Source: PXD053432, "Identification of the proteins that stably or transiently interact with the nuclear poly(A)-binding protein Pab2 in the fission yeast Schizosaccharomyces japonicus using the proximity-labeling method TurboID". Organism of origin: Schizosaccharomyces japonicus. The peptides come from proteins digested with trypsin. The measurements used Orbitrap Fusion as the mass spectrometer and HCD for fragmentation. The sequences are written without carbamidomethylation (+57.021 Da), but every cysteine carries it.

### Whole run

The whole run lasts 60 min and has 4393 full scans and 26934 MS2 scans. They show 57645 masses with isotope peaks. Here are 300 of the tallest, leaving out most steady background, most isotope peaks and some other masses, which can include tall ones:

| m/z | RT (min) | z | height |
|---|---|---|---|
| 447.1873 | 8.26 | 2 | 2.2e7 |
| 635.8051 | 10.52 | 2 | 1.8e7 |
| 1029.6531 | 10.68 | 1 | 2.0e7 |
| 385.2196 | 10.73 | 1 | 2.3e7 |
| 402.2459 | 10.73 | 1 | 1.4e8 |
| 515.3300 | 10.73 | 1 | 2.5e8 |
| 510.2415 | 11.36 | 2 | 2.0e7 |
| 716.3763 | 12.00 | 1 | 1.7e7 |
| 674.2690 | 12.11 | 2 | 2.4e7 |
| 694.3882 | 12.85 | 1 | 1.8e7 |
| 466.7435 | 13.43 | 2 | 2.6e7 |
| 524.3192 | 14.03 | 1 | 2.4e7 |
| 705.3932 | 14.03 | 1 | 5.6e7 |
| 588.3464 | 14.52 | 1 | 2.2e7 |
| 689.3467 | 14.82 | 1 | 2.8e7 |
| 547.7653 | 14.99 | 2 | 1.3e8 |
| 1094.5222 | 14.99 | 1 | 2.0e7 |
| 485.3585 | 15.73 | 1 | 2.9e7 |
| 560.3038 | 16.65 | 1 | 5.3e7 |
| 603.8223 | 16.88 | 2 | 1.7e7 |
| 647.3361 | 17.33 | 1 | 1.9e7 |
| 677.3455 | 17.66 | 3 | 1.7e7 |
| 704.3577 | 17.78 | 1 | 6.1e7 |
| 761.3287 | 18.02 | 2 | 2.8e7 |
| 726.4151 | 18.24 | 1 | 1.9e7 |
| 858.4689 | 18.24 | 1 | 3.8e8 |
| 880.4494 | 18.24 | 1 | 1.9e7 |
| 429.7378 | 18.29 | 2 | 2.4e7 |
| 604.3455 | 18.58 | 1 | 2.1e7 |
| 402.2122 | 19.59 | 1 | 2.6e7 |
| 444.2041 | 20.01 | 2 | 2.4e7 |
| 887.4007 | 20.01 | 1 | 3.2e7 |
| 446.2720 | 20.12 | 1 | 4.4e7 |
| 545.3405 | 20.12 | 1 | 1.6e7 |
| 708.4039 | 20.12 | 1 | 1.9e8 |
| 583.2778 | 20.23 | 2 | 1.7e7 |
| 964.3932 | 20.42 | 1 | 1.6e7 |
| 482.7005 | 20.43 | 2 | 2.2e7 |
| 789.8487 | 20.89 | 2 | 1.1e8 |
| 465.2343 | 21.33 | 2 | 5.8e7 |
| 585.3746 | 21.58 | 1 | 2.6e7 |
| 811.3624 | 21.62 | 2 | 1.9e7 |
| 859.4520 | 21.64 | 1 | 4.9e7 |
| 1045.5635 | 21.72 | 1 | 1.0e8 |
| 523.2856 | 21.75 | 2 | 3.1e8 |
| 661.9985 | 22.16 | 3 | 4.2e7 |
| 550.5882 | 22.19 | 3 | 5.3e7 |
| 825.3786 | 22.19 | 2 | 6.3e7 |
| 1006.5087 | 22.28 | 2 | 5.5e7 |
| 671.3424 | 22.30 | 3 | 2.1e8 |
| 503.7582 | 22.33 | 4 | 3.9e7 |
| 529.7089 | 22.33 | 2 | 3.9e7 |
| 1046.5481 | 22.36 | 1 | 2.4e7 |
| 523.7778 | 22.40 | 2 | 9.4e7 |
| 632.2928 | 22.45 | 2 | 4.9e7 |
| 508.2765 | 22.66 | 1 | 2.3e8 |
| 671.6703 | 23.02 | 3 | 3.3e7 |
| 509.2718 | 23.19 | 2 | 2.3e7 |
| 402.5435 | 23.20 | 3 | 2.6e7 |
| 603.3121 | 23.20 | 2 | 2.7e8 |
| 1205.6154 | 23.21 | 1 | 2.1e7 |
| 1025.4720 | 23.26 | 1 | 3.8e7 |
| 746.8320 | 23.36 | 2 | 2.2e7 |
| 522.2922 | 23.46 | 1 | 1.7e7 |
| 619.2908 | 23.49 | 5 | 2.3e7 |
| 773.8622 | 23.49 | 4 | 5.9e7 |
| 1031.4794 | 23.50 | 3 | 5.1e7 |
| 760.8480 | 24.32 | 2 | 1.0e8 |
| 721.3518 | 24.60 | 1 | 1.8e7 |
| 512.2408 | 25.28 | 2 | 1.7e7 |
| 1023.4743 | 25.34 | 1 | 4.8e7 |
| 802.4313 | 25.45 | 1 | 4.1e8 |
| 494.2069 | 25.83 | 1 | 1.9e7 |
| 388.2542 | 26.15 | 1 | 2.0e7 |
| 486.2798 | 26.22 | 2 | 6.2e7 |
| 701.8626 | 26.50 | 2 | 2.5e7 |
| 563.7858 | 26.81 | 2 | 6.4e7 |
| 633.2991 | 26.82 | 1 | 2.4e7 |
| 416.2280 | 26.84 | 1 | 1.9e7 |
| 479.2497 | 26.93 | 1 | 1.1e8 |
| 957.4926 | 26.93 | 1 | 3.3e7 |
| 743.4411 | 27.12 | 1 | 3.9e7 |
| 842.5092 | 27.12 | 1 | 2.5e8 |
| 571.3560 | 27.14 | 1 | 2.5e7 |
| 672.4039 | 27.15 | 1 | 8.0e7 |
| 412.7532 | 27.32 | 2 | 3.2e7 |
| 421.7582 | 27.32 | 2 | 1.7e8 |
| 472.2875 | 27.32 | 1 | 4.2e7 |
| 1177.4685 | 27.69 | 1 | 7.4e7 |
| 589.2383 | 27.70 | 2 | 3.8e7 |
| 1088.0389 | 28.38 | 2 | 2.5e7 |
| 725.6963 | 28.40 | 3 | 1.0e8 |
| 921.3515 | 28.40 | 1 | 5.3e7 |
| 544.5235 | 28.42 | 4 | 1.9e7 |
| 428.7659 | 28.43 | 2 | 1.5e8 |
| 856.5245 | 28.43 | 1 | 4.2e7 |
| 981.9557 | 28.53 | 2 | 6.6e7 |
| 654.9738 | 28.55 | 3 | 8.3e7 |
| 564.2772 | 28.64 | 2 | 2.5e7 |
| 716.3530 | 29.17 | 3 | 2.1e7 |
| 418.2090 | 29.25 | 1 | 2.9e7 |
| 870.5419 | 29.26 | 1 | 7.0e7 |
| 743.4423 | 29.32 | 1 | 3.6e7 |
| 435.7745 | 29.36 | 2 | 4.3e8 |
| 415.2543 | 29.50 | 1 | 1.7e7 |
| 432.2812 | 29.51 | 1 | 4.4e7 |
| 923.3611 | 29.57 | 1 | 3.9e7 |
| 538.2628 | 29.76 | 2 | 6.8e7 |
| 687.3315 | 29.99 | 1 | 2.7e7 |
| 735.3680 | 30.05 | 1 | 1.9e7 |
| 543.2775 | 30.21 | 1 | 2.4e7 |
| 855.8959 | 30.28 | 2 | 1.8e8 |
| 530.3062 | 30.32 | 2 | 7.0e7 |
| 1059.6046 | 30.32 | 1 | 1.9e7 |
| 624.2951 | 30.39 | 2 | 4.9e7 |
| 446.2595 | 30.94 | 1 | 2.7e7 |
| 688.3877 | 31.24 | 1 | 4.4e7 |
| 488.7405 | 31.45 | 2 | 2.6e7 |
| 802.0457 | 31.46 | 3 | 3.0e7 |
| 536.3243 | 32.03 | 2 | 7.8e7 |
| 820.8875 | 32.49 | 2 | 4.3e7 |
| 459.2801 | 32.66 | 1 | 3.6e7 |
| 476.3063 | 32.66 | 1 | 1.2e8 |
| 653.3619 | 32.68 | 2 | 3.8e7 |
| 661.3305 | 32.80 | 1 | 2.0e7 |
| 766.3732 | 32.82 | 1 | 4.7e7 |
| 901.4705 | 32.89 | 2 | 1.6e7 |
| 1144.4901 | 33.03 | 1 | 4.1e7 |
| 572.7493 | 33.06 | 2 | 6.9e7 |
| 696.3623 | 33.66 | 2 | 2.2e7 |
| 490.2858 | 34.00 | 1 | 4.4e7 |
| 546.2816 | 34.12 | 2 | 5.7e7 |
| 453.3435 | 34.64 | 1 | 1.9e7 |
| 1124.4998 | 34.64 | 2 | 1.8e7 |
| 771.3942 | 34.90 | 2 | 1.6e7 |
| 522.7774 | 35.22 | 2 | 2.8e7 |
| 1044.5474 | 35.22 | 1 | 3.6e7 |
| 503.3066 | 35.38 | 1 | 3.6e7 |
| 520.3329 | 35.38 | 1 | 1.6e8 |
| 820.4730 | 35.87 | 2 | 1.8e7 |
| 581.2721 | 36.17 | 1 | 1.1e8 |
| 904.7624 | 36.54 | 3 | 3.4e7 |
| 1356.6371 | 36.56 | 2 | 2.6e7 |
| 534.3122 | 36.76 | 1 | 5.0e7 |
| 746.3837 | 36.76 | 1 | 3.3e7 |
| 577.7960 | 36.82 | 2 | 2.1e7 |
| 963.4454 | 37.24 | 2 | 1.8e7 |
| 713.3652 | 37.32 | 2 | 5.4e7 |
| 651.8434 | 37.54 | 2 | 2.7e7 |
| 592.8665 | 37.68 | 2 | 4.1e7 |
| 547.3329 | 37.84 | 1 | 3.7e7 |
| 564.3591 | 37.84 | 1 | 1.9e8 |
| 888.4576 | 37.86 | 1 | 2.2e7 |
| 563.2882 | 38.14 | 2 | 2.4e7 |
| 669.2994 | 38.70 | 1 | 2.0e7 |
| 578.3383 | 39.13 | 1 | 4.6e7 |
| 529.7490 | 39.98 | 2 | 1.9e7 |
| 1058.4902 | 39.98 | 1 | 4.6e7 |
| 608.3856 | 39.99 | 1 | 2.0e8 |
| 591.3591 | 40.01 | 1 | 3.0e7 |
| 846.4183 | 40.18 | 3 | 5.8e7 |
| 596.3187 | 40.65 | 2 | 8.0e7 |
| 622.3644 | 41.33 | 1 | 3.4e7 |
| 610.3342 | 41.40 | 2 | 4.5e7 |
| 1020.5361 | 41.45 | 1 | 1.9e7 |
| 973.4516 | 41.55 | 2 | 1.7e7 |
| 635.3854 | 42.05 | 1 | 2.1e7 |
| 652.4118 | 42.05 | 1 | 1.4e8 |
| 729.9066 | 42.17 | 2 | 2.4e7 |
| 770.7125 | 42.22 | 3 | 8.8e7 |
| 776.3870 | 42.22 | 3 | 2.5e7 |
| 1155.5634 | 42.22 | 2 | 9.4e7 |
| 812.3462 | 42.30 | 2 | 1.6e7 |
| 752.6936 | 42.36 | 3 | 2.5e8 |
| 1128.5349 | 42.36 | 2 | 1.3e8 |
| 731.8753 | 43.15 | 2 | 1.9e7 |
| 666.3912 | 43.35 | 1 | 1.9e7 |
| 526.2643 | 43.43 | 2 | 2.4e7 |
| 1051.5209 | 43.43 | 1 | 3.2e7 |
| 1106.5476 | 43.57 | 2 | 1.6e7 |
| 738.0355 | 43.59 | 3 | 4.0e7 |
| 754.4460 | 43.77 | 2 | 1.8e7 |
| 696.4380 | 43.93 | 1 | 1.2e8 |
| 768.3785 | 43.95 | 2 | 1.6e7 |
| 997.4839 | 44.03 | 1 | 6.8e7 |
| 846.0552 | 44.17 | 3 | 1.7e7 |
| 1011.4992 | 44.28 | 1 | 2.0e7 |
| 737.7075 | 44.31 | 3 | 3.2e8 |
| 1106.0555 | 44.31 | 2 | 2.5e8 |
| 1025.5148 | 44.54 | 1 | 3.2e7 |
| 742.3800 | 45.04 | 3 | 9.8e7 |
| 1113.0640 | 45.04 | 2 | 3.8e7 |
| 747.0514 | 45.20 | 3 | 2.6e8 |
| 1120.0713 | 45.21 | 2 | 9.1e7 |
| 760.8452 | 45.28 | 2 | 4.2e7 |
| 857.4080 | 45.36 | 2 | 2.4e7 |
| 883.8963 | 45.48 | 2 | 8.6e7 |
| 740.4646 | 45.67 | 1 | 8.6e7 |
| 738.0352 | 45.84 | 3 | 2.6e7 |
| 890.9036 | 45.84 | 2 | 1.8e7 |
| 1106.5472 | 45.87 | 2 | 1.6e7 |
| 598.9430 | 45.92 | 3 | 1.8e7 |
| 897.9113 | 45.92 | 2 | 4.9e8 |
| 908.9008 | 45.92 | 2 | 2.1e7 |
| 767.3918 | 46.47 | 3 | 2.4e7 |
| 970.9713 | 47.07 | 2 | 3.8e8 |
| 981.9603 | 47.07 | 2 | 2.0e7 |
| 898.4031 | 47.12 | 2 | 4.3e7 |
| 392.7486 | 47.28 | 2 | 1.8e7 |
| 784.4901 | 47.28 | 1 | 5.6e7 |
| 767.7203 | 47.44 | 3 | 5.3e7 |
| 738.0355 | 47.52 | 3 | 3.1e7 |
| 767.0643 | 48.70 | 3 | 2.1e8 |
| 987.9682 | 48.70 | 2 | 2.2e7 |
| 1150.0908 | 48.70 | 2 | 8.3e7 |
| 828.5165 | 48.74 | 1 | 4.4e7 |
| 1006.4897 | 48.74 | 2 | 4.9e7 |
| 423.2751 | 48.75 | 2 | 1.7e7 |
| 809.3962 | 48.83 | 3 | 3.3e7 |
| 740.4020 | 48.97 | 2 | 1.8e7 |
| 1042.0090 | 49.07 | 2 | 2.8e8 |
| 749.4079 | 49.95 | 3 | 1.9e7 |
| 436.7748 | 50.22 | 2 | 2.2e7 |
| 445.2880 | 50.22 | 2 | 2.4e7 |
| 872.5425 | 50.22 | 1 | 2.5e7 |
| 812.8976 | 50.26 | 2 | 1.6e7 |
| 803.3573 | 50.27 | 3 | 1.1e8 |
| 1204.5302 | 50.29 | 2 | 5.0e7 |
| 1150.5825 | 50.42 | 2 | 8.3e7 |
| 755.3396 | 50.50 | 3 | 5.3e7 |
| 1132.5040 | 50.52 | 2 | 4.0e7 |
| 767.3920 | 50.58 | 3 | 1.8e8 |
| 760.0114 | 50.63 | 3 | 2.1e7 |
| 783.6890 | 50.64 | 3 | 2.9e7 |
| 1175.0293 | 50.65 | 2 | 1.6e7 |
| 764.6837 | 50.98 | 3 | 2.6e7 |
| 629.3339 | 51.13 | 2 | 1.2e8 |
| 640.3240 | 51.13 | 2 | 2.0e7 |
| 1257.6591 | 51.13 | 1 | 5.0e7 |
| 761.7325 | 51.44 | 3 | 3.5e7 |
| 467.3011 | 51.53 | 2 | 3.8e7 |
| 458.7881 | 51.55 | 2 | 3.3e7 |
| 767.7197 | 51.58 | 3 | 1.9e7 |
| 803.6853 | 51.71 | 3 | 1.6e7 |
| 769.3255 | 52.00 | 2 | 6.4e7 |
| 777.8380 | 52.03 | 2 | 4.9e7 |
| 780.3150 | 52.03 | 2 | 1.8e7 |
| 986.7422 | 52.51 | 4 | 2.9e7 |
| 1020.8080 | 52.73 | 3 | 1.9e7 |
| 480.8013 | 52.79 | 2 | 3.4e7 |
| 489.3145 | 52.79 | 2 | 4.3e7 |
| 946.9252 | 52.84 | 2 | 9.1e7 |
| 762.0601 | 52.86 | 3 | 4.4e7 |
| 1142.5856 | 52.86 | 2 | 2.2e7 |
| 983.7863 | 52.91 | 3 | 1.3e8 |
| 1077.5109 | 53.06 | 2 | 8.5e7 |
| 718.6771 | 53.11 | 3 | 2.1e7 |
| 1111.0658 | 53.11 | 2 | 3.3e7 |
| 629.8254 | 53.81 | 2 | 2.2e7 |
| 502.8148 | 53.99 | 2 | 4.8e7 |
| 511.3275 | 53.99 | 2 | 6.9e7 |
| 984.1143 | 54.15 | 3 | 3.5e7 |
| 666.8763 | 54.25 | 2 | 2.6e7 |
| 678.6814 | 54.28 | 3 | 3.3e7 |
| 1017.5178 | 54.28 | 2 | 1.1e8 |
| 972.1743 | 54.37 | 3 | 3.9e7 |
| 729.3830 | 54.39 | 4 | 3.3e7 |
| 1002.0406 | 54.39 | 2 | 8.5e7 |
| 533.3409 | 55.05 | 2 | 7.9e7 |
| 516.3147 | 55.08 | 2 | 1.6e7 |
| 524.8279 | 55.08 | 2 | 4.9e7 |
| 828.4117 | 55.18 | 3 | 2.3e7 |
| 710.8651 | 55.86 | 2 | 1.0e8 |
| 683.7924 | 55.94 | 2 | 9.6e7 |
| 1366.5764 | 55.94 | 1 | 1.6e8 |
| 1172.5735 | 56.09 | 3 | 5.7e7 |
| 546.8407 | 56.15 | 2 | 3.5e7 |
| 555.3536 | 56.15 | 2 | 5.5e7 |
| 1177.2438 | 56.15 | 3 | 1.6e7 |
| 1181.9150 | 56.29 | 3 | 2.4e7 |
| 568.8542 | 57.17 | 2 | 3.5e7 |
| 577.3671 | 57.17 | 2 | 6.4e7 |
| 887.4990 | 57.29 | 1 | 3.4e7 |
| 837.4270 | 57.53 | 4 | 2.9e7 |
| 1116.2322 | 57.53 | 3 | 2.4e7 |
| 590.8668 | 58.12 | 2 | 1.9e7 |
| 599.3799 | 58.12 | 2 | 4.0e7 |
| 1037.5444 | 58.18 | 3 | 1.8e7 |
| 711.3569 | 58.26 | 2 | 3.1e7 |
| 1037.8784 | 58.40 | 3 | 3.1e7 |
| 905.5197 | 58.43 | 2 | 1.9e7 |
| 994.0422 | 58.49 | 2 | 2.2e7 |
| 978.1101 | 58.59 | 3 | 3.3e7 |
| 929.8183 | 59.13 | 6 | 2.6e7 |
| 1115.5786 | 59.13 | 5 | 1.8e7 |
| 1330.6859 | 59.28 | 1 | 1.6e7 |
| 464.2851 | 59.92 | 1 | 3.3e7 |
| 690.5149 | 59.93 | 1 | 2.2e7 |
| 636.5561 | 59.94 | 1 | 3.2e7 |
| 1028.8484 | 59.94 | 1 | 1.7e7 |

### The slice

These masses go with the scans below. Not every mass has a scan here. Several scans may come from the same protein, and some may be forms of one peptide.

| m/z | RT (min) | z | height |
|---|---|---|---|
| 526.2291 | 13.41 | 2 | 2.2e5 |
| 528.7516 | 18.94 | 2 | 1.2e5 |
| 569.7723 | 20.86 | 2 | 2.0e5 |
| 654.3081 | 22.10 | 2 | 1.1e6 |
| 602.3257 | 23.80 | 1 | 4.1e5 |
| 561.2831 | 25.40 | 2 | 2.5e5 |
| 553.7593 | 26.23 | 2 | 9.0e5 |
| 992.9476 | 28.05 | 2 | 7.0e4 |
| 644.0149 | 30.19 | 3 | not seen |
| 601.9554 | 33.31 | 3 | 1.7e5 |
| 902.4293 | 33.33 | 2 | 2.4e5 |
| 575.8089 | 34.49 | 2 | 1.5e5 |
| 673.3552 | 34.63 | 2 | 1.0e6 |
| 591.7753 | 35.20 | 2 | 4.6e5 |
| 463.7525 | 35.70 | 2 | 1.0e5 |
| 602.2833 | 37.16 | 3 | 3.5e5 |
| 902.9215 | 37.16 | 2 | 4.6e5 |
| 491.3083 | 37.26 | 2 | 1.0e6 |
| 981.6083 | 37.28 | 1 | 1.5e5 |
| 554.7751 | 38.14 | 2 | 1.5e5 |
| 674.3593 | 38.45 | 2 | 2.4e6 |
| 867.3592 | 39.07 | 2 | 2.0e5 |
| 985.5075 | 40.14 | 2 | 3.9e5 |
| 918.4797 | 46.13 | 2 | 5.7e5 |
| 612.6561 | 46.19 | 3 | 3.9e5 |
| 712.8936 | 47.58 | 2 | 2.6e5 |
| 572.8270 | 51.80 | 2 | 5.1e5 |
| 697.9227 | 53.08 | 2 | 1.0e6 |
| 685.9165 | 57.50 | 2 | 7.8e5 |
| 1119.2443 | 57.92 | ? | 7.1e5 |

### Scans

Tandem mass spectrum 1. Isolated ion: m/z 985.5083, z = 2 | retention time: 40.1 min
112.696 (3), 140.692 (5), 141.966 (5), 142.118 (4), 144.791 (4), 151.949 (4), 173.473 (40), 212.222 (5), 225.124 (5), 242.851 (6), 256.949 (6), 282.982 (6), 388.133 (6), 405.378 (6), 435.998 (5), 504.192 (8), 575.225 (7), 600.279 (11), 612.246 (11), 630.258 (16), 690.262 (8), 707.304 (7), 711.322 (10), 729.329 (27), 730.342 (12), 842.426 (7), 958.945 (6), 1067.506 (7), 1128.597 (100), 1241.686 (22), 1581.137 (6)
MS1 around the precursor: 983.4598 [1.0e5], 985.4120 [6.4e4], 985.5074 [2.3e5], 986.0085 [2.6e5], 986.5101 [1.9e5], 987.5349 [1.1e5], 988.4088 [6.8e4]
Ions assigned: y11 = 1128.597, y12 = 1241.686, b5 = 630.258, b6 = 729.329, b7 = 842.426, b9 = 1067.506, b2-H2O = 225.124, b5-H2O = 612.246, b6-H2O = 711.322, int EEE = 388.133
Potential peptides:
- ELEEEVLPQSGNLNTVAK	tentative
From: assimilatory sulfite reductase (NADPH) (met10, B6JYM7), if the peptide is right

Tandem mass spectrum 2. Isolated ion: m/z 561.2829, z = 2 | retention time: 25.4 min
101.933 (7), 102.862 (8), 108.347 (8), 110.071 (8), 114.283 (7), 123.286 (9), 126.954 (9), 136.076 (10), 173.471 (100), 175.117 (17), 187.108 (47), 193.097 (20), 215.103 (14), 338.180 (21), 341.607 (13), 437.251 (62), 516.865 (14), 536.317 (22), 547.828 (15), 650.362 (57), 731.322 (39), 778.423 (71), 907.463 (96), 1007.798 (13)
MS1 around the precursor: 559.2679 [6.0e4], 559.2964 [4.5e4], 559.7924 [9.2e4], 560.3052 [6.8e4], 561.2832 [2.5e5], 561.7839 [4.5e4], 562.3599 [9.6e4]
Ions assigned: y1 = 175.117, y2 = 338.180, y3 = 437.251, y4 = 536.317, y5 = 650.362, y6 = 778.423, y7 = 907.463, b2 = 215.103, a2 = 187.108, Y immonium = 136.076
Potential peptides:
- DVEQNVVYR	confident
From: assimilatory sulfite reductase (NADPH) (met10, B6JYM7)

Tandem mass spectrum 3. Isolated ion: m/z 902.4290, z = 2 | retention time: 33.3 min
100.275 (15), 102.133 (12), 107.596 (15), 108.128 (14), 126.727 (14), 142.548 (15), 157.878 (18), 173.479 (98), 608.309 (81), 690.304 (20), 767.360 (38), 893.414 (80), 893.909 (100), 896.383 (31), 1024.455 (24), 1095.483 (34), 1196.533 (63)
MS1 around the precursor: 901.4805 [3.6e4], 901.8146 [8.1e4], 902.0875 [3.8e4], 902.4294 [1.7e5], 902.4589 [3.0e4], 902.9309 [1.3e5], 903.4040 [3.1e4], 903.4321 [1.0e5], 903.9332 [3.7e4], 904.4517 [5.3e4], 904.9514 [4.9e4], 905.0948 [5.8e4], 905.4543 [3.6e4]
Ions assigned: y8 = 896.383, y9 = 1024.455, y10 = 1095.483, y11 = 1196.533, y14 2+ = 767.360, b6 = 608.309, prec-H2O 2+ = 893.414, prec-NH3 2+ = 893.909
Potential peptides:
- NGVSHLTAQDDFDGISK	fairly confident
From: Acetyl-CoA/biotin carboxylase (cut6, B6K3W9)

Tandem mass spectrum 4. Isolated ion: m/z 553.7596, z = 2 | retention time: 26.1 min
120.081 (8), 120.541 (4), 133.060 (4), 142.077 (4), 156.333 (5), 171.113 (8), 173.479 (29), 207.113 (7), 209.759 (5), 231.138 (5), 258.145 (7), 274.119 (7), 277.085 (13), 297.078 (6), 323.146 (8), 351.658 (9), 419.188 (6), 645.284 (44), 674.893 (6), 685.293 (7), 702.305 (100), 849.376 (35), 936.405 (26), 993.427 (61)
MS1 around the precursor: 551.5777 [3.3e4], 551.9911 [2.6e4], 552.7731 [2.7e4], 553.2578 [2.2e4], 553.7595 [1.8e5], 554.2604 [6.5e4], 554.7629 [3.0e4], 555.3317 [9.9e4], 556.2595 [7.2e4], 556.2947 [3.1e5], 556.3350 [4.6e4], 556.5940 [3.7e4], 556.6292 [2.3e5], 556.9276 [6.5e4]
Ions assigned: y3 = 419.188, y5 = 645.284, y5 2+ = 323.146, y6 = 702.305, y6 2+ = 351.658, y7 = 849.376, y8 = 936.405, y9 = 993.427, b2 = 171.113, b3 = 258.145, F immonium = 120.081
Potential peptides:
- IGSFGPEEDR	confident
From: Acetyl-CoA/biotin carboxylase (cut6, B6K3W9)

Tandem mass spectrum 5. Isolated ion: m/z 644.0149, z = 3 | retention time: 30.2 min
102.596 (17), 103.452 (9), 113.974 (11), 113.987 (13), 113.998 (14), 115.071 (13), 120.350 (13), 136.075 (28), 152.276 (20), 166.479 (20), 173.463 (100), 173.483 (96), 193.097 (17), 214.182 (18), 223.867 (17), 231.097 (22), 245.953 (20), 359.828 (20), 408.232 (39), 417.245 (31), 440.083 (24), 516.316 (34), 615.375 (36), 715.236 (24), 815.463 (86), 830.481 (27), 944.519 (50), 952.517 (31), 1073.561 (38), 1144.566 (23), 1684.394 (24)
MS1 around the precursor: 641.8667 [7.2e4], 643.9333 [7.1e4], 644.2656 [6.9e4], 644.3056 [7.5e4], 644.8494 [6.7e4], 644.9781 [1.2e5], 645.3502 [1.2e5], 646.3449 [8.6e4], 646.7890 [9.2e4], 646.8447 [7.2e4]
Ions assigned: none
Potential peptides: unidentified

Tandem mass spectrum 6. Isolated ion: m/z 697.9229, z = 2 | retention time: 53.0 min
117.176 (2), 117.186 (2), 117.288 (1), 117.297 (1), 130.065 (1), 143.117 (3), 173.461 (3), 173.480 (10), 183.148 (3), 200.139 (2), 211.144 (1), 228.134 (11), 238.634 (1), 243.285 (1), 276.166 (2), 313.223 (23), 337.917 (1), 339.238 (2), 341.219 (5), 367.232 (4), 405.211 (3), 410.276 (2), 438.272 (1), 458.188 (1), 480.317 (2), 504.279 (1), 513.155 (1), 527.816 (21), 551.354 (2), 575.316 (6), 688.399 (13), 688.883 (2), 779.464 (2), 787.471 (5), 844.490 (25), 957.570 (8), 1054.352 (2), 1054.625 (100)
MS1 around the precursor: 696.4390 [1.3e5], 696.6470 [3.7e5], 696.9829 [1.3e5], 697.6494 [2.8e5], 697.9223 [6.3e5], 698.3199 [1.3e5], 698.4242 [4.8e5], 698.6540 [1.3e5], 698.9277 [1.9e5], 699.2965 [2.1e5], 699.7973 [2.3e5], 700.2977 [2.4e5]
Ions assigned: y2 = 276.166, y3 = 405.211, y4 = 504.279, y5 = 575.316, y6 = 688.399, y7 = 787.471, y8 = 844.490, y9 = 957.570, y10 = 1054.625, y10 2+ = 527.816, b3 = 228.134, b4 = 341.219, b5 = 438.272, b6 = 551.354, a2 = 143.117, a3 = 200.139, a4 = 313.223, a5 = 410.276, int IP-CO = 183.148, int IP = 211.144, int PLGV = 367.232, int PLGVI = 480.317
Potential peptides:
- LGGIPLGVIAVETR	confident
From: Acetyl-CoA/biotin carboxylase (cut6, B6K3W9)

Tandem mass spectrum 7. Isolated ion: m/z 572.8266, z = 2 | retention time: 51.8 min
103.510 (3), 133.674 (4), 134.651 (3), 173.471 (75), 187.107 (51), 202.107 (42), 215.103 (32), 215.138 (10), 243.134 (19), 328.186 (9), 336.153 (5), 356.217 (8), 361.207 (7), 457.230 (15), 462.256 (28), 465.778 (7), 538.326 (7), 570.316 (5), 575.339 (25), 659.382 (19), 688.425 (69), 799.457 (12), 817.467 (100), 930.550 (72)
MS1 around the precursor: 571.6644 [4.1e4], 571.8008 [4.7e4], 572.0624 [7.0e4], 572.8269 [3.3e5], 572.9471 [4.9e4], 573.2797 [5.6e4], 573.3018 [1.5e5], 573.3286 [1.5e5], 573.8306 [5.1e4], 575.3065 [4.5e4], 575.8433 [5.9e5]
Ions assigned: y3 = 361.207, y4 = 462.256, y5 = 575.339, y6 = 688.425, y7 = 817.467, y8 = 930.550, y8 2+ = 465.778, b2 = 215.103, b3 = 328.186, b4 = 457.230, b5 = 570.316, y7-H2O = 799.457, a2 = 187.107, int LT = 215.138, int IE = 243.134, int IEL = 356.217
Potential peptides:
- DVIELLTVDK	confident
From: Acetyl-CoA/biotin carboxylase (cut6, B6K3W9)

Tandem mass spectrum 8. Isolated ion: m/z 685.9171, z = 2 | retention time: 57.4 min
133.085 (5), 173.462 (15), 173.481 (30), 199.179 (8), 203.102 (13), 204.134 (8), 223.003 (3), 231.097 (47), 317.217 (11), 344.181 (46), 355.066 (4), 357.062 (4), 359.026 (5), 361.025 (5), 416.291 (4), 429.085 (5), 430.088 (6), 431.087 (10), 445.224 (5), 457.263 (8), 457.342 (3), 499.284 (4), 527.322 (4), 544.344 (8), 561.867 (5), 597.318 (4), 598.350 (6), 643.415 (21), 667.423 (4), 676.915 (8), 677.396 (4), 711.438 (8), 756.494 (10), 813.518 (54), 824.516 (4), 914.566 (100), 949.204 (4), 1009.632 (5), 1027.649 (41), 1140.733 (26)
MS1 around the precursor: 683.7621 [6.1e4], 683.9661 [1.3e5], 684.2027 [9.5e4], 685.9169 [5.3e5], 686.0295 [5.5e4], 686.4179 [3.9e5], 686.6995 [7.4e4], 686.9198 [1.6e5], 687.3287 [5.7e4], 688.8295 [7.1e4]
Ions assigned: y2 = 204.134, y3 = 317.217, y5 = 544.344, y6 = 643.415, y7 = 756.494, y8 = 813.518, y9 = 914.566, y10 = 1027.649, y11 = 1140.733, b2 = 231.097, b3 = 344.181, b4 = 457.263, y5-NH3 = 527.322, y10-H2O = 1009.632, y11-H2O 2+ = 561.867, b6-H2O = 597.318, a2 = 203.102, prec-H2O 2+ = 676.915, prec-NH3 2+ = 677.396
Potential peptides:
- TELLTGIVQVIGK	confident
From: Acetyl-CoA/biotin carboxylase (cut6, B6K3W9)

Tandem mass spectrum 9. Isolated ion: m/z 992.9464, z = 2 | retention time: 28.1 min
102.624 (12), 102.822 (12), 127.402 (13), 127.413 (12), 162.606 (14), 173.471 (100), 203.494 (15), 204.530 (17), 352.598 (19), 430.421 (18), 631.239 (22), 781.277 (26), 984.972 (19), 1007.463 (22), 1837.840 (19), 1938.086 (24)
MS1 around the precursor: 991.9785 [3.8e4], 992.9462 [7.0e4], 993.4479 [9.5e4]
Ions assigned: none
Potential peptides: unknown

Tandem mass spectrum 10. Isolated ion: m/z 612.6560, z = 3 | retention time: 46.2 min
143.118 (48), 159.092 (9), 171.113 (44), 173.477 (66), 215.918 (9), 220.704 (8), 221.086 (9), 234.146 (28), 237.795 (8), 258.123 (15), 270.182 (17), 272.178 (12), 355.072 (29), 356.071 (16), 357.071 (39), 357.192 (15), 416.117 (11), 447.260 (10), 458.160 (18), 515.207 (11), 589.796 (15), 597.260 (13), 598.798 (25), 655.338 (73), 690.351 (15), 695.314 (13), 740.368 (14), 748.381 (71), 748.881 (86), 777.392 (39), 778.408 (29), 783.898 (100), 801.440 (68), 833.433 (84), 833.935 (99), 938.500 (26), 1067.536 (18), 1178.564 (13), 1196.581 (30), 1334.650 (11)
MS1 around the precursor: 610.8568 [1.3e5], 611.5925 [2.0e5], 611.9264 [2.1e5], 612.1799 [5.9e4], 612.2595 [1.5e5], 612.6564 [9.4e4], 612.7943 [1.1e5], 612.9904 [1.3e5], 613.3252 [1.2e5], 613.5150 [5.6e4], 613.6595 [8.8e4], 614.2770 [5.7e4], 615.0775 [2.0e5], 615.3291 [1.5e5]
Ions assigned: y2 = 234.146, y7 = 801.440, y8 = 938.500, y9 = 1067.536, y10 = 1196.581, y10 2+ = 598.798, y11 2+ = 655.338, y12 2+ = 748.381, y13 2+ = 783.898, y14 2+ = 833.433, b2 = 171.113, b3 = 270.182, y10-H2O = 1178.564, y10-H2O 2+ = 589.796, a2 = 143.118, int AW = 258.123, int VAW = 357.192, W immonium = 159.092, y12 2+ iso1 = 748.881, y14 2+ iso1 = 833.935
Potential peptides:
- AVVAWIEEHPEELVSK	confident
From: Acetyl-CoA/biotin carboxylase (cut6, B6K3W9)

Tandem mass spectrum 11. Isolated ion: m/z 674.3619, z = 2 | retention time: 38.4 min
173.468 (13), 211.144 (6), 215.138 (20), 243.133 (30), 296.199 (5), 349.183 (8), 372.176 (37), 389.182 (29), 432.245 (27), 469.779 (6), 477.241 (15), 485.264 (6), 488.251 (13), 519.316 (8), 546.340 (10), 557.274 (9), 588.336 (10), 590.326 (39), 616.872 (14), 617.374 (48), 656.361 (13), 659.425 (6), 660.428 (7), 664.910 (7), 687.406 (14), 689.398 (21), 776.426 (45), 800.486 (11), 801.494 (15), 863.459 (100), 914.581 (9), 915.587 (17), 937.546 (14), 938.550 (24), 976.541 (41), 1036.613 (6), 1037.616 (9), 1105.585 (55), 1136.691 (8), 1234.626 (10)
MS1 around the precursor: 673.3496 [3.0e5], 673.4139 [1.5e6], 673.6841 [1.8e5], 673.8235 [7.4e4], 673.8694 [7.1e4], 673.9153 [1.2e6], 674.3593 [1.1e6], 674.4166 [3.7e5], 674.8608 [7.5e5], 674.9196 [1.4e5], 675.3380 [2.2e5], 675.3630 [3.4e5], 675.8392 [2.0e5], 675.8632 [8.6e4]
Ions assigned: y3 = 349.183, y4 = 477.241, y5 = 590.326, y6 = 689.398, y7 = 776.426, y8 = 863.459, y9 = 976.541, y10 = 1105.585, y11 = 1234.626, b2 = 243.133, b3 = 372.176, b4 = 485.264, a2 = 215.138
Potential peptides:
- IEELSSVIQSSR	confident
From: 60S ribosomal protein L36 (rpl36b, B6K3E9)
Probably mixed in: IPVVHIVGVPSTK (2+, m/z 673.41): b2 = 211.144, y4 = 432.245, b5 = 546.340, y6 = 588.336, b6 = 659.425, y7 = 687.406, y8 = 800.486, b9 = 914.581, y9 = 937.546, y10 = 1036.613

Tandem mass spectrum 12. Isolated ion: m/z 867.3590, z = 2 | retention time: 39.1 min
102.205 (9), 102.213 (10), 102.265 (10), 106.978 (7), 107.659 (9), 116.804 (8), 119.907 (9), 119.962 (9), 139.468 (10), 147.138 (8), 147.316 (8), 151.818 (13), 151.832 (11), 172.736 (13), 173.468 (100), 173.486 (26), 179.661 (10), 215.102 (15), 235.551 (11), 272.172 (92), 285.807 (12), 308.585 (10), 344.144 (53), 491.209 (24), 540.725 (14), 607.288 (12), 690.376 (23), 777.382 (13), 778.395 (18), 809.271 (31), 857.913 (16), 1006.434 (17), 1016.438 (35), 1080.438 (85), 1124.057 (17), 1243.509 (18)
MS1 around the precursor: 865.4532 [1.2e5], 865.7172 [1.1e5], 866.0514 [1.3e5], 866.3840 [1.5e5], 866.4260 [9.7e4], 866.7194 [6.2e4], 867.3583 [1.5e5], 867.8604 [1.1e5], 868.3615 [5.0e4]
Ions assigned: y2 = 272.172, y5 = 607.288, y9 = 1080.438, y9 2+ = 540.725, y10 = 1243.509, b2 = 215.102, b3 = 344.144, b4 = 491.209, y9-CH4SO = 1016.438
Potential peptides:
- DVEFYPNM[+15.9949]N[+0.9840]GYDPR	tentative
- DVEFYPN[+0.9840]M[+15.9949]NGYDPR	doubtful
From: Acetyl-CoA/biotin carboxylase (cut6, B6K3W9), if the peptide is right

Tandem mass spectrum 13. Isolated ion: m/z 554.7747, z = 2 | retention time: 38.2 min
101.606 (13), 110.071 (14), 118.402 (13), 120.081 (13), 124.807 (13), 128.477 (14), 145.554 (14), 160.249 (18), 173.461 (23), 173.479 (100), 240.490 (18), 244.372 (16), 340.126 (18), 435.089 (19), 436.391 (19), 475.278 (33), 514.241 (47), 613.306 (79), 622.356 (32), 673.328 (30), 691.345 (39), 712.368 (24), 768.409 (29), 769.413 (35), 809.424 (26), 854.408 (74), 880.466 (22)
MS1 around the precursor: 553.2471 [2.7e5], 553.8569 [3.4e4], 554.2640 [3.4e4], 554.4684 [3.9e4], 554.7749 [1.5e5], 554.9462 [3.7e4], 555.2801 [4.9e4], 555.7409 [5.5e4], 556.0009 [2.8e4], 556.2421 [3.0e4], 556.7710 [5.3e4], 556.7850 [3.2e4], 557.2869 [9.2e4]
Ions assigned: none
Potential peptides: no reliable match

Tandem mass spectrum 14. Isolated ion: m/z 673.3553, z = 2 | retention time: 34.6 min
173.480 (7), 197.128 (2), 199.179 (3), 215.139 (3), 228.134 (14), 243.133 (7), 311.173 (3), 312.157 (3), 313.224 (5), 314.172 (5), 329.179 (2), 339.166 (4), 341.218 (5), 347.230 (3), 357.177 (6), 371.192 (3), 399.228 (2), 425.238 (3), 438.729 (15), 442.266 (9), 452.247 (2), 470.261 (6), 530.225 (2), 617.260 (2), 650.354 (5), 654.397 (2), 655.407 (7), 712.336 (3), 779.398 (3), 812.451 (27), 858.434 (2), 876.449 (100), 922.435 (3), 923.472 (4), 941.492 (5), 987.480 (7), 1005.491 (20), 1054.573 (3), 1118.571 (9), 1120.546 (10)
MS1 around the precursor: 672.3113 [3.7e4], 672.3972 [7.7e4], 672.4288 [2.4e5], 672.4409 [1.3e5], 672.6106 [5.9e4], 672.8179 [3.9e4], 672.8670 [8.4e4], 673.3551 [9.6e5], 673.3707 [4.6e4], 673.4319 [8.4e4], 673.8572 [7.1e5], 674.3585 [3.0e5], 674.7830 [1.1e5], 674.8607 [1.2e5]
Ions assigned: y3 = 347.230, y6 = 650.354, y7 = 779.398, y8 = 876.449, y8 2+ = 438.729, y9 = 1005.491, y10 = 1118.571, b3 = 228.134, b4 = 341.218, b5 = 470.261, y8-CH4SO = 812.451, y8-H2O = 858.434, y9-CH4SO = 941.492, y9-H2O = 987.480, y10-CH4SO = 1054.573, b5-H2O = 452.247, a4 = 313.224, a5 = 442.266, int LE-CO = 215.139, int LE = 243.133, int PEGM[+15.9949]V = 530.225, int PEGM[+15.9949]VS = 617.260
Potential peptides:
- AGVLEPEGM[+15.9949]VSIK	confident
From: Acetyl-CoA/biotin carboxylase (cut6, B6K3W9)

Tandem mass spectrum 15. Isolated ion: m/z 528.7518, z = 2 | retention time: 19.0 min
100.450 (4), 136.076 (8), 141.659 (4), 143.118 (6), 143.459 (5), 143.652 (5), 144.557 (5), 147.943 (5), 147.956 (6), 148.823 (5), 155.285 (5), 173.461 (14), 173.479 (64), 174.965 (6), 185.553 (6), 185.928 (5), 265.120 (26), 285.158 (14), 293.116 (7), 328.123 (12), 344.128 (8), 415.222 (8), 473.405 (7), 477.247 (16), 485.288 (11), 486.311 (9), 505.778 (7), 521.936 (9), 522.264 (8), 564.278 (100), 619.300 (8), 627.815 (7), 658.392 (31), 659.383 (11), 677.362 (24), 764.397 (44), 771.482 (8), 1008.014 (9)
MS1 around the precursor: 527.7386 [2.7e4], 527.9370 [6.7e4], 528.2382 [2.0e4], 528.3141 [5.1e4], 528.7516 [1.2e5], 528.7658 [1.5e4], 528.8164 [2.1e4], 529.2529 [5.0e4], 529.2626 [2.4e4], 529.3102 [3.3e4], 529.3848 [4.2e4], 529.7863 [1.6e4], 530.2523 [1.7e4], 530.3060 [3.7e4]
Ions assigned: y4 = 477.247, y5 = 564.278, y6 = 677.362, y7 = 764.397, b2 = 293.116, a2 = 265.120, Y immonium = 136.076
Potential peptides:
- EYSISSSQR	confident
From: assimilatory sulfite reductase (NADPH) (met10, B6JYM7)

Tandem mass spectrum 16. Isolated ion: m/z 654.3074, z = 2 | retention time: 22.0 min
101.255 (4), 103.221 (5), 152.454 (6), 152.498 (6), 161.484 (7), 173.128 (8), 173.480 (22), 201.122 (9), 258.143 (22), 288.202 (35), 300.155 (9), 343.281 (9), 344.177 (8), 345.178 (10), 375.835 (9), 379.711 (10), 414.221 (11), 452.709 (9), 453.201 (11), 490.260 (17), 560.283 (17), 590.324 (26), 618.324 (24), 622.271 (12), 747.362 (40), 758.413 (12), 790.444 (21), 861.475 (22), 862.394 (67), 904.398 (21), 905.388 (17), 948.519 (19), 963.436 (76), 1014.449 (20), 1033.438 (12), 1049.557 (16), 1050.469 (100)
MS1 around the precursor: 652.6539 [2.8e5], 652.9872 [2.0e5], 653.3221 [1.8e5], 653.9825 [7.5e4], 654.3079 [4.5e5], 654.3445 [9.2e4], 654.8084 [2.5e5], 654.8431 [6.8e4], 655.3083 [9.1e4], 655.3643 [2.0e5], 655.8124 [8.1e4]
Ions assigned: y2 = 288.202, y4 = 490.260, y5 = 618.324, y6 = 747.362, y7 = 862.394, y8 = 963.436, y9 = 1050.469, b3 = 258.143, b4 = 345.178, b9 = 905.388, y9-NH3 = 1033.438, int LS-CO = 173.128, int LS = 201.122
Potential peptides:
- SGLSTDEQSDIR	confident
From: Acetyl-CoA/biotin carboxylase (cut6, B6K3W9)

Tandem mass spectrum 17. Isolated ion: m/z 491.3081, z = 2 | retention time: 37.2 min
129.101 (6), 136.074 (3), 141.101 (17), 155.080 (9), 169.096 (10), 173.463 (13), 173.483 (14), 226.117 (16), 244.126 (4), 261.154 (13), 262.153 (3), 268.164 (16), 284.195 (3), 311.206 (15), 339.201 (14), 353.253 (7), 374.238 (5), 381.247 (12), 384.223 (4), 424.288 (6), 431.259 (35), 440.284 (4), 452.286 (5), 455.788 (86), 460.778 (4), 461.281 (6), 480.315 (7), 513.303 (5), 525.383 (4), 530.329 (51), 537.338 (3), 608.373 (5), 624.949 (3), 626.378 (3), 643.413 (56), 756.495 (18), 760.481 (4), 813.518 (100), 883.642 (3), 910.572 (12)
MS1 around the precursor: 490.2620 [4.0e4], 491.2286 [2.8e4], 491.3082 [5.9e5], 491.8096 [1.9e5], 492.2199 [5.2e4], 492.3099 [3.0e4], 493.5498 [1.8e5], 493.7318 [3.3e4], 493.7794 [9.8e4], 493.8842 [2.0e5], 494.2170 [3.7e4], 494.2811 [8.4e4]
Ions assigned: y2 = 261.154, y3 = 374.238, y4 = 431.259, y5 = 530.329, y6 = 643.413, y7 = 756.495, y8 = 813.518, y9 = 910.572, y9 2+ = 455.788, b2 = 169.096, b3 = 226.117, b4 = 339.201, b5 = 452.286, b7 = 608.373, y1-H2O = 129.101, y2-NH3 = 244.126, y5-NH3 = 513.303, y6-NH3 = 626.378, a2 = 141.101, a4 = 311.206, a5 = 424.288, int PG = 155.080, int PGL = 268.164, int GLI = 284.195, int PGLI = 381.247, int VGLN = 384.223, int PGLIV = 480.315, int PGLIVG = 537.338
Potential peptides:
- APGLIVGLNK	confident
From: 60S ribosomal protein L36 (rpl36b, B6K3E9)

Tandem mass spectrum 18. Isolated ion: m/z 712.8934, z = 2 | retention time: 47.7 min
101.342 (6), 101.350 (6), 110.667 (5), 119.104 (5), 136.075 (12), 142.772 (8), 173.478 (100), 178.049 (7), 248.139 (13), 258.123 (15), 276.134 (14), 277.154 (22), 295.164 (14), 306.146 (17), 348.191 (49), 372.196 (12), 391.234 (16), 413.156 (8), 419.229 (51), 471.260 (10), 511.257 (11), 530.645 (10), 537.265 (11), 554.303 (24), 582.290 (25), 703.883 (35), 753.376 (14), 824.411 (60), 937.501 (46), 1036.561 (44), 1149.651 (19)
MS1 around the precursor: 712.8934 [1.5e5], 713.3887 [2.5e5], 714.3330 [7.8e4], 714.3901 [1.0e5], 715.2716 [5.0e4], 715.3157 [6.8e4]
Ions assigned: y6 = 753.376, y7 = 824.411, y8 = 937.501, y9 = 1036.561, y10 = 1149.651, b2 = 276.134, b2-H2O = 258.123, b3-NH3 = 372.196, b4-NH3 = 471.260, a2 = 248.139, prec-H2O 2+ = 703.883, Y immonium = 136.075
Potential peptides:
- QFIVIANDITYK	fairly confident
From: Acetyl-CoA/biotin carboxylase (cut6, B6K3W9)

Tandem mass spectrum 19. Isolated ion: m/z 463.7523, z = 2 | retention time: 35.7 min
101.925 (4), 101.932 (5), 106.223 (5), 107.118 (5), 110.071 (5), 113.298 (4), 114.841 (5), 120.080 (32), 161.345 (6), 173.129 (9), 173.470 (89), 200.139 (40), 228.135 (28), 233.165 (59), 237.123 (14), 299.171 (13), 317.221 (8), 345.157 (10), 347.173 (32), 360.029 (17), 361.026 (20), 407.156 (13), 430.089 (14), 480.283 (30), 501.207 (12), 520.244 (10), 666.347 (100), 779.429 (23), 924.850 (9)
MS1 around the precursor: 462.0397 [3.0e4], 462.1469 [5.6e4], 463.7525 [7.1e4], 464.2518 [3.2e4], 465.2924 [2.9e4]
Ions assigned: y3 = 317.221, y4 = 480.283, y6 = 666.347, y7 = 779.429, a2 = 233.165, int ADYG = 407.156, F immonium = 120.080
Potential peptides:
- FIADYGLK	leaning
From: assimilatory sulfite reductase (NADPH) (met10, B6JYM7), if the peptide is right

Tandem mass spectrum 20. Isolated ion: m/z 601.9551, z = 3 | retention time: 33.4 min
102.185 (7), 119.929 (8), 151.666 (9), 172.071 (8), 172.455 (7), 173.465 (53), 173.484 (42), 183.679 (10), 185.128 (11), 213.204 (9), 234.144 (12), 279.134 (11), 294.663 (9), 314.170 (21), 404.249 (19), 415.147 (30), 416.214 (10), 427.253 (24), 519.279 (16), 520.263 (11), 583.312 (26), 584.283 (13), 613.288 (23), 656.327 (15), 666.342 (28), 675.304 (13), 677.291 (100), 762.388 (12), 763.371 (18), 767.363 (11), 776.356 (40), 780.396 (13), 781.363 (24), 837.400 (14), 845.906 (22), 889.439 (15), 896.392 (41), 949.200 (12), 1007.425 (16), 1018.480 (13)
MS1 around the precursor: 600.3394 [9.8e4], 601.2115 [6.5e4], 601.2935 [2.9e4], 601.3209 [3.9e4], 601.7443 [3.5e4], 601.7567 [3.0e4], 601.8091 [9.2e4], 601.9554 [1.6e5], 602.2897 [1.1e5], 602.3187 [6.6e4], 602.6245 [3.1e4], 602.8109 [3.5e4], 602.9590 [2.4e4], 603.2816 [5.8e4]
Ions assigned: y2 = 234.144, y4 = 404.249, y5 = 519.279, y6 = 666.342, y7 = 781.363, y8 = 896.392, y14 2+ = 767.363, b2 = 172.071, b8 = 780.396, y9-NH3 = 1007.425, b8-H2O = 762.388, b8-NH3 = 763.371
Potential peptides:
- NGVSHLTAQDDFDGISK	confident
From: Acetyl-CoA/biotin carboxylase (cut6, B6K3W9)

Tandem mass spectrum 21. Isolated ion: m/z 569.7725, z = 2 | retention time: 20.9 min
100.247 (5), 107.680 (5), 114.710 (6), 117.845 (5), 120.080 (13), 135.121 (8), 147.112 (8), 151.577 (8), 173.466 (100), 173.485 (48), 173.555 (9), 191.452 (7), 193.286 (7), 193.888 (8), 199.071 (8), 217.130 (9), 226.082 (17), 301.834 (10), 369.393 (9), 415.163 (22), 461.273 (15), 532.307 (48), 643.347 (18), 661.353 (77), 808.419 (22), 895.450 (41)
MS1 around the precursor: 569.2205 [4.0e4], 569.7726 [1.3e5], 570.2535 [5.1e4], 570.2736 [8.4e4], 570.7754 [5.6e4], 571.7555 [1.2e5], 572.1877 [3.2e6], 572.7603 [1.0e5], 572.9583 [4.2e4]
Ions assigned: y1 = 147.112, y4 = 461.273, y5 = 532.307, y6 = 661.353, y7 = 808.419, y8 = 895.450, y6-H2O = 643.347, b2-H2O = 226.082, F immonium = 120.080
Potential peptides:
- ENSFEANTVK	confident
From: assimilatory sulfite reductase (NADPH) (met10, B6JYM7)

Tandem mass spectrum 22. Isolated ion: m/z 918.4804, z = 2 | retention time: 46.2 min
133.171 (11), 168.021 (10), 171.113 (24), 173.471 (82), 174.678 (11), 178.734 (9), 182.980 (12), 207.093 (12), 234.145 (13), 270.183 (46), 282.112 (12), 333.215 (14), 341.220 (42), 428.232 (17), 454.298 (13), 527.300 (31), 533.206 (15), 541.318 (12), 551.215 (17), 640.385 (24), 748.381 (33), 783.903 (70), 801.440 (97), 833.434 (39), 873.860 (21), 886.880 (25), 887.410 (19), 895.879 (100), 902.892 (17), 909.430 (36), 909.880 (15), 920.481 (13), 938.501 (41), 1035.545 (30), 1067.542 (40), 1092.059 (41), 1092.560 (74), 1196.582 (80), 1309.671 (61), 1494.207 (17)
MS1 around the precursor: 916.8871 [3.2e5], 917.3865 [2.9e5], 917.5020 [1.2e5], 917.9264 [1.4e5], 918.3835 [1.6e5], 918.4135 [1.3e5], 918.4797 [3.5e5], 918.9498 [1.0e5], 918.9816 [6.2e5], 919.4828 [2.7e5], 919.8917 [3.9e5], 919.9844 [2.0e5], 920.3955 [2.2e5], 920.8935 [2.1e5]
Same neutral mass as scan 10, in a different charge state and at about the same time. The peaks in common include scan 10's y2, y7, y8, y9, y10, y12 2+, y13 2+ and y14 2+.
Ions assigned: y2 = 234.145, y3 = 333.215, y7 = 801.440, y8 = 938.501, y9 = 1067.542, y10 = 1196.582, y11 = 1309.671, y12 2+ = 748.381, y13 2+ = 783.903, y14 2+ = 833.434, b2 = 171.113, b3 = 270.183, b4 = 341.220, b5 = 527.300, b6 = 640.385, y8-H2O = 920.481
Potential peptides:
- AVVAWIEEHPEELVSK	confident
From: Acetyl-CoA/biotin carboxylase (cut6, B6K3W9)

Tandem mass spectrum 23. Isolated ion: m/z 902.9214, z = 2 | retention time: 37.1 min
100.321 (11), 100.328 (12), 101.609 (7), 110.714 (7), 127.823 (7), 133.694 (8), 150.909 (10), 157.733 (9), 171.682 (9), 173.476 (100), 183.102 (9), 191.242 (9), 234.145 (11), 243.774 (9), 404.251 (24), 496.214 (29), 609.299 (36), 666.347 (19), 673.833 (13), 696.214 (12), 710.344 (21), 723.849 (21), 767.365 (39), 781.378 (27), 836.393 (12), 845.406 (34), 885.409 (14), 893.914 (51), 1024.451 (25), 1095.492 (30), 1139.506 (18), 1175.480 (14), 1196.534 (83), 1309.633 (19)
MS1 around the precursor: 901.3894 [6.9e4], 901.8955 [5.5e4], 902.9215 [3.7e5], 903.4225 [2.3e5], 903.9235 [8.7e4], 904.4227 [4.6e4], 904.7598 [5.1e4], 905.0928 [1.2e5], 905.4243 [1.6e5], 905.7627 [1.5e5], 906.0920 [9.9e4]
Compared with scan 20, this peptide measures about 0.98 Da heavier. Recurring here: scan 20's y2, y4, y6 and y14 2+. Moved by the same mass: scan 20's b8 to 781.378.
Ions assigned: y2 = 234.145, y4 = 404.251, y6 = 666.347, y10 = 1095.492, y11 = 1196.534, y12 = 1309.633, y13 2+ = 723.849, y14 2+ = 767.365, y16 2+ = 845.406, b5 = 496.214, b6 = 609.299, b7 = 710.344, b8 = 781.378, b10 = 1024.451, b11 = 1139.506, y16-H2O 2+ = 836.393, prec-H2O 2+ = 893.914
Potential peptides:
- N[+0.9840]GVSHLTAQDDFDGISK	confident
From: Acetyl-CoA/biotin carboxylase (cut6, B6K3W9)

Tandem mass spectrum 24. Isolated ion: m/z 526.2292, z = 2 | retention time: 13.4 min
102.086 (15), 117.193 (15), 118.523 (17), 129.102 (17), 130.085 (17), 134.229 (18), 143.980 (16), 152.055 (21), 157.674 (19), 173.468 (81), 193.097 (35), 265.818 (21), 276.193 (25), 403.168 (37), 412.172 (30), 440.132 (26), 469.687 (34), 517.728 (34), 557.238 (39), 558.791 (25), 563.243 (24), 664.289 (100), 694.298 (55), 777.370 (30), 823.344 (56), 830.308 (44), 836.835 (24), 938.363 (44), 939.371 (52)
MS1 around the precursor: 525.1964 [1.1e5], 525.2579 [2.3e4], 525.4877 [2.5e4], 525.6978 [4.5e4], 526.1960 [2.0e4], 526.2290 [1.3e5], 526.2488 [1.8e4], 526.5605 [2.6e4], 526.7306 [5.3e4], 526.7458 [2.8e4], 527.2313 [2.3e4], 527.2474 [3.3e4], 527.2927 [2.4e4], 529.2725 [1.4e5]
Ions assigned: y4 = 557.238, y5 = 694.298, y6 = 823.344, y6 2+ = 412.172, y7 = 938.363, y7 2+ = 469.687, y1-H2O = 129.102, y1-NH3 = 130.085, y6-H2O 2+ = 403.168, y7 iso1 = 939.371
Potential peptides:
- LDEHYSCK	fairly confident
From: Acetyl-CoA/biotin carboxylase (cut6, B6K3W9)

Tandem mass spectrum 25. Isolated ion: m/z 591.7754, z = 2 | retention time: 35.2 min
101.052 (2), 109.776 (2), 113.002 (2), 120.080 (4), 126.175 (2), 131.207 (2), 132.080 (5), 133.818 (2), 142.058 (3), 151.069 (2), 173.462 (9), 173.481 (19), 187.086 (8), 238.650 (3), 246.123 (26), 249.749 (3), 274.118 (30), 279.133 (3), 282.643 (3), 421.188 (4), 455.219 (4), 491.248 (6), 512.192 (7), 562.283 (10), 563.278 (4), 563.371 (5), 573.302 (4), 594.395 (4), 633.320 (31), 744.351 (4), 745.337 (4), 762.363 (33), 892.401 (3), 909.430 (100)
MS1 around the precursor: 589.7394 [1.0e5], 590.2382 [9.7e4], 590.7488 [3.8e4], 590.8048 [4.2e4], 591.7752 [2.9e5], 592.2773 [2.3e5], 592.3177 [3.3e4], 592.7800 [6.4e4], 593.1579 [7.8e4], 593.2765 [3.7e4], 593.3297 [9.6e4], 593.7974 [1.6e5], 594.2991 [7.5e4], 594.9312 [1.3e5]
Ions assigned: y4 = 491.248, y5 = 562.283, y6 = 633.320, y7 = 762.363, y8 = 909.430, y8 2+ = 455.219, b2 = 274.118, b3 = 421.188, y7-H2O = 744.351, y7-NH3 = 745.337, y8-NH3 = 892.401, a2 = 246.123, F immonium = 120.080
Potential peptides:
- SWFEAANTEK	confident
From: Acetyl-CoA/biotin carboxylase (cut6, B6K3W9)

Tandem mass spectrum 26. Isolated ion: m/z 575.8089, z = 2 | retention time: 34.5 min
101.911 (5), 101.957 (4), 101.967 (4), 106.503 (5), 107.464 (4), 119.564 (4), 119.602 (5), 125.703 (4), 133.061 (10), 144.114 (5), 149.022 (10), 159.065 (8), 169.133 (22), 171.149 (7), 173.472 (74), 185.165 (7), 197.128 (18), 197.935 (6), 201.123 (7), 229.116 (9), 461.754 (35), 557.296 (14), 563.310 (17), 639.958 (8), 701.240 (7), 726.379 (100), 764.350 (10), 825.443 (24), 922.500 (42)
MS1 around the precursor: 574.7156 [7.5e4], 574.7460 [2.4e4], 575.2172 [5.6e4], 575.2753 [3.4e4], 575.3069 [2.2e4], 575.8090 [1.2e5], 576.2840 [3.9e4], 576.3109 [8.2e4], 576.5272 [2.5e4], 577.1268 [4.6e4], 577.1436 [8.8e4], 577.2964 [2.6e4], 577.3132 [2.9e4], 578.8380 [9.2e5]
Ions assigned: y5 = 563.310, y6 = 726.379, y7 = 825.443, y8 = 922.500, y8 2+ = 461.754, b2 = 229.116, a2 = 201.123, int PV-CO = 169.133, int PV = 197.128
Potential peptides:
- IDPVYSTLSR	fairly confident
From: Acetyl-CoA/biotin carboxylase (cut6, B6K3W9)

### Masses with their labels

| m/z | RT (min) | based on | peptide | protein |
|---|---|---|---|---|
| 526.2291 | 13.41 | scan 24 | LDEHYSCK | cut6 |
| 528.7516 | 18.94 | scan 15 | EYSISSSQR | met10 |
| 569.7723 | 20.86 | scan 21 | ENSFEANTVK | met10 |
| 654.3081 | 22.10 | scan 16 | SGLSTDEQSDIR | cut6 |
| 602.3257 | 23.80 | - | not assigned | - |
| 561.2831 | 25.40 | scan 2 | DVEQNVVYR | met10 |
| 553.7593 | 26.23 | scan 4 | IGSFGPEEDR | cut6 |
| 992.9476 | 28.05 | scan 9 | not assigned | - |
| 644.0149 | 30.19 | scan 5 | not assigned | - |
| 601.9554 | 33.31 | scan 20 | NGVSHLTAQDDFDGISK | cut6 |
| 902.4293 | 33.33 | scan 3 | NGVSHLTAQDDFDGISK | cut6 |
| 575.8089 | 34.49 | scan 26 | IDPVYSTLSR | cut6 |
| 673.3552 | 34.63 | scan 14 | AGVLEPEGM[+15.9949]VSIK | cut6 |
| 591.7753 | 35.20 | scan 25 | SWFEAANTEK | cut6 |
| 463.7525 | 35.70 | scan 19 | FIADYGLK (uncertain) | met10, if the peptide is right |
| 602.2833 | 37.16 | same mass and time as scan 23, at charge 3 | N[+0.9840]GVSHLTAQDDFDGISK | cut6 |
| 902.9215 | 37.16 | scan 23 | N[+0.9840]GVSHLTAQDDFDGISK | cut6 |
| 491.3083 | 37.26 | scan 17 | APGLIVGLNK | rpl36b |
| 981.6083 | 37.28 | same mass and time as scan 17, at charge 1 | APGLIVGLNK | rpl36b |
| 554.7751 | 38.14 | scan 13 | not assigned | - |
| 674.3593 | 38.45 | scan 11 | IEELSSVIQSSR | rpl36b |
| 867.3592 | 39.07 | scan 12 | DVEFYPNM[+15.9949]N[+0.9840]GYDPR (only a guess) | cut6, if the peptide is right |
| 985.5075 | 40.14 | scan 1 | ELEEEVLPQSGNLNTVAK (uncertain) | met10, if the peptide is right |
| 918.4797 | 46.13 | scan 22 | AVVAWIEEHPEELVSK | cut6 |
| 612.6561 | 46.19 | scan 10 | AVVAWIEEHPEELVSK | cut6 |
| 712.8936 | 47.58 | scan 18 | QFIVIANDITYK | cut6 |
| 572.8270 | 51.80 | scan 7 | DVIELLTVDK | cut6 |
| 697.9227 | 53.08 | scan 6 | LGGIPLGVIAVETR | cut6 |
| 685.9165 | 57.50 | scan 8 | TELLTGIVQVIGK | cut6 |
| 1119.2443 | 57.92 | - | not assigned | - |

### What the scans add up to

- Scans 2, 15 and 21: 3 peptides of assimilatory sulfite reductase (NADPH) (met10, B6JYM7). These scans cover residues 387-395, 574-583 and 791-799 of its 1005 residues. Scans 1 and 19 may belong here too.
- Scans 3, 4, 6, 7, 8, 10, 14, 16, 18, 20, 22, 23, 24, 25 and 26: 12 peptides of Acetyl-CoA/biotin carboxylase (cut6, B6K3W9). These scans cover residues 1633-1654, 1837-1853, 1934-1947, 2072-2084, 2097-2106, 2111-2122, 2180-2187, 2207-2216, 2224-2239 and 2251-2273 of its 2289 residues. Scan 12 may belong here too.
- Scans 11 and 17: 2 peptides of 60S ribosomal protein L36 (rpl36b, B6K3E9). These scans cover residues 2-11 and 85-96 of its 99 residues.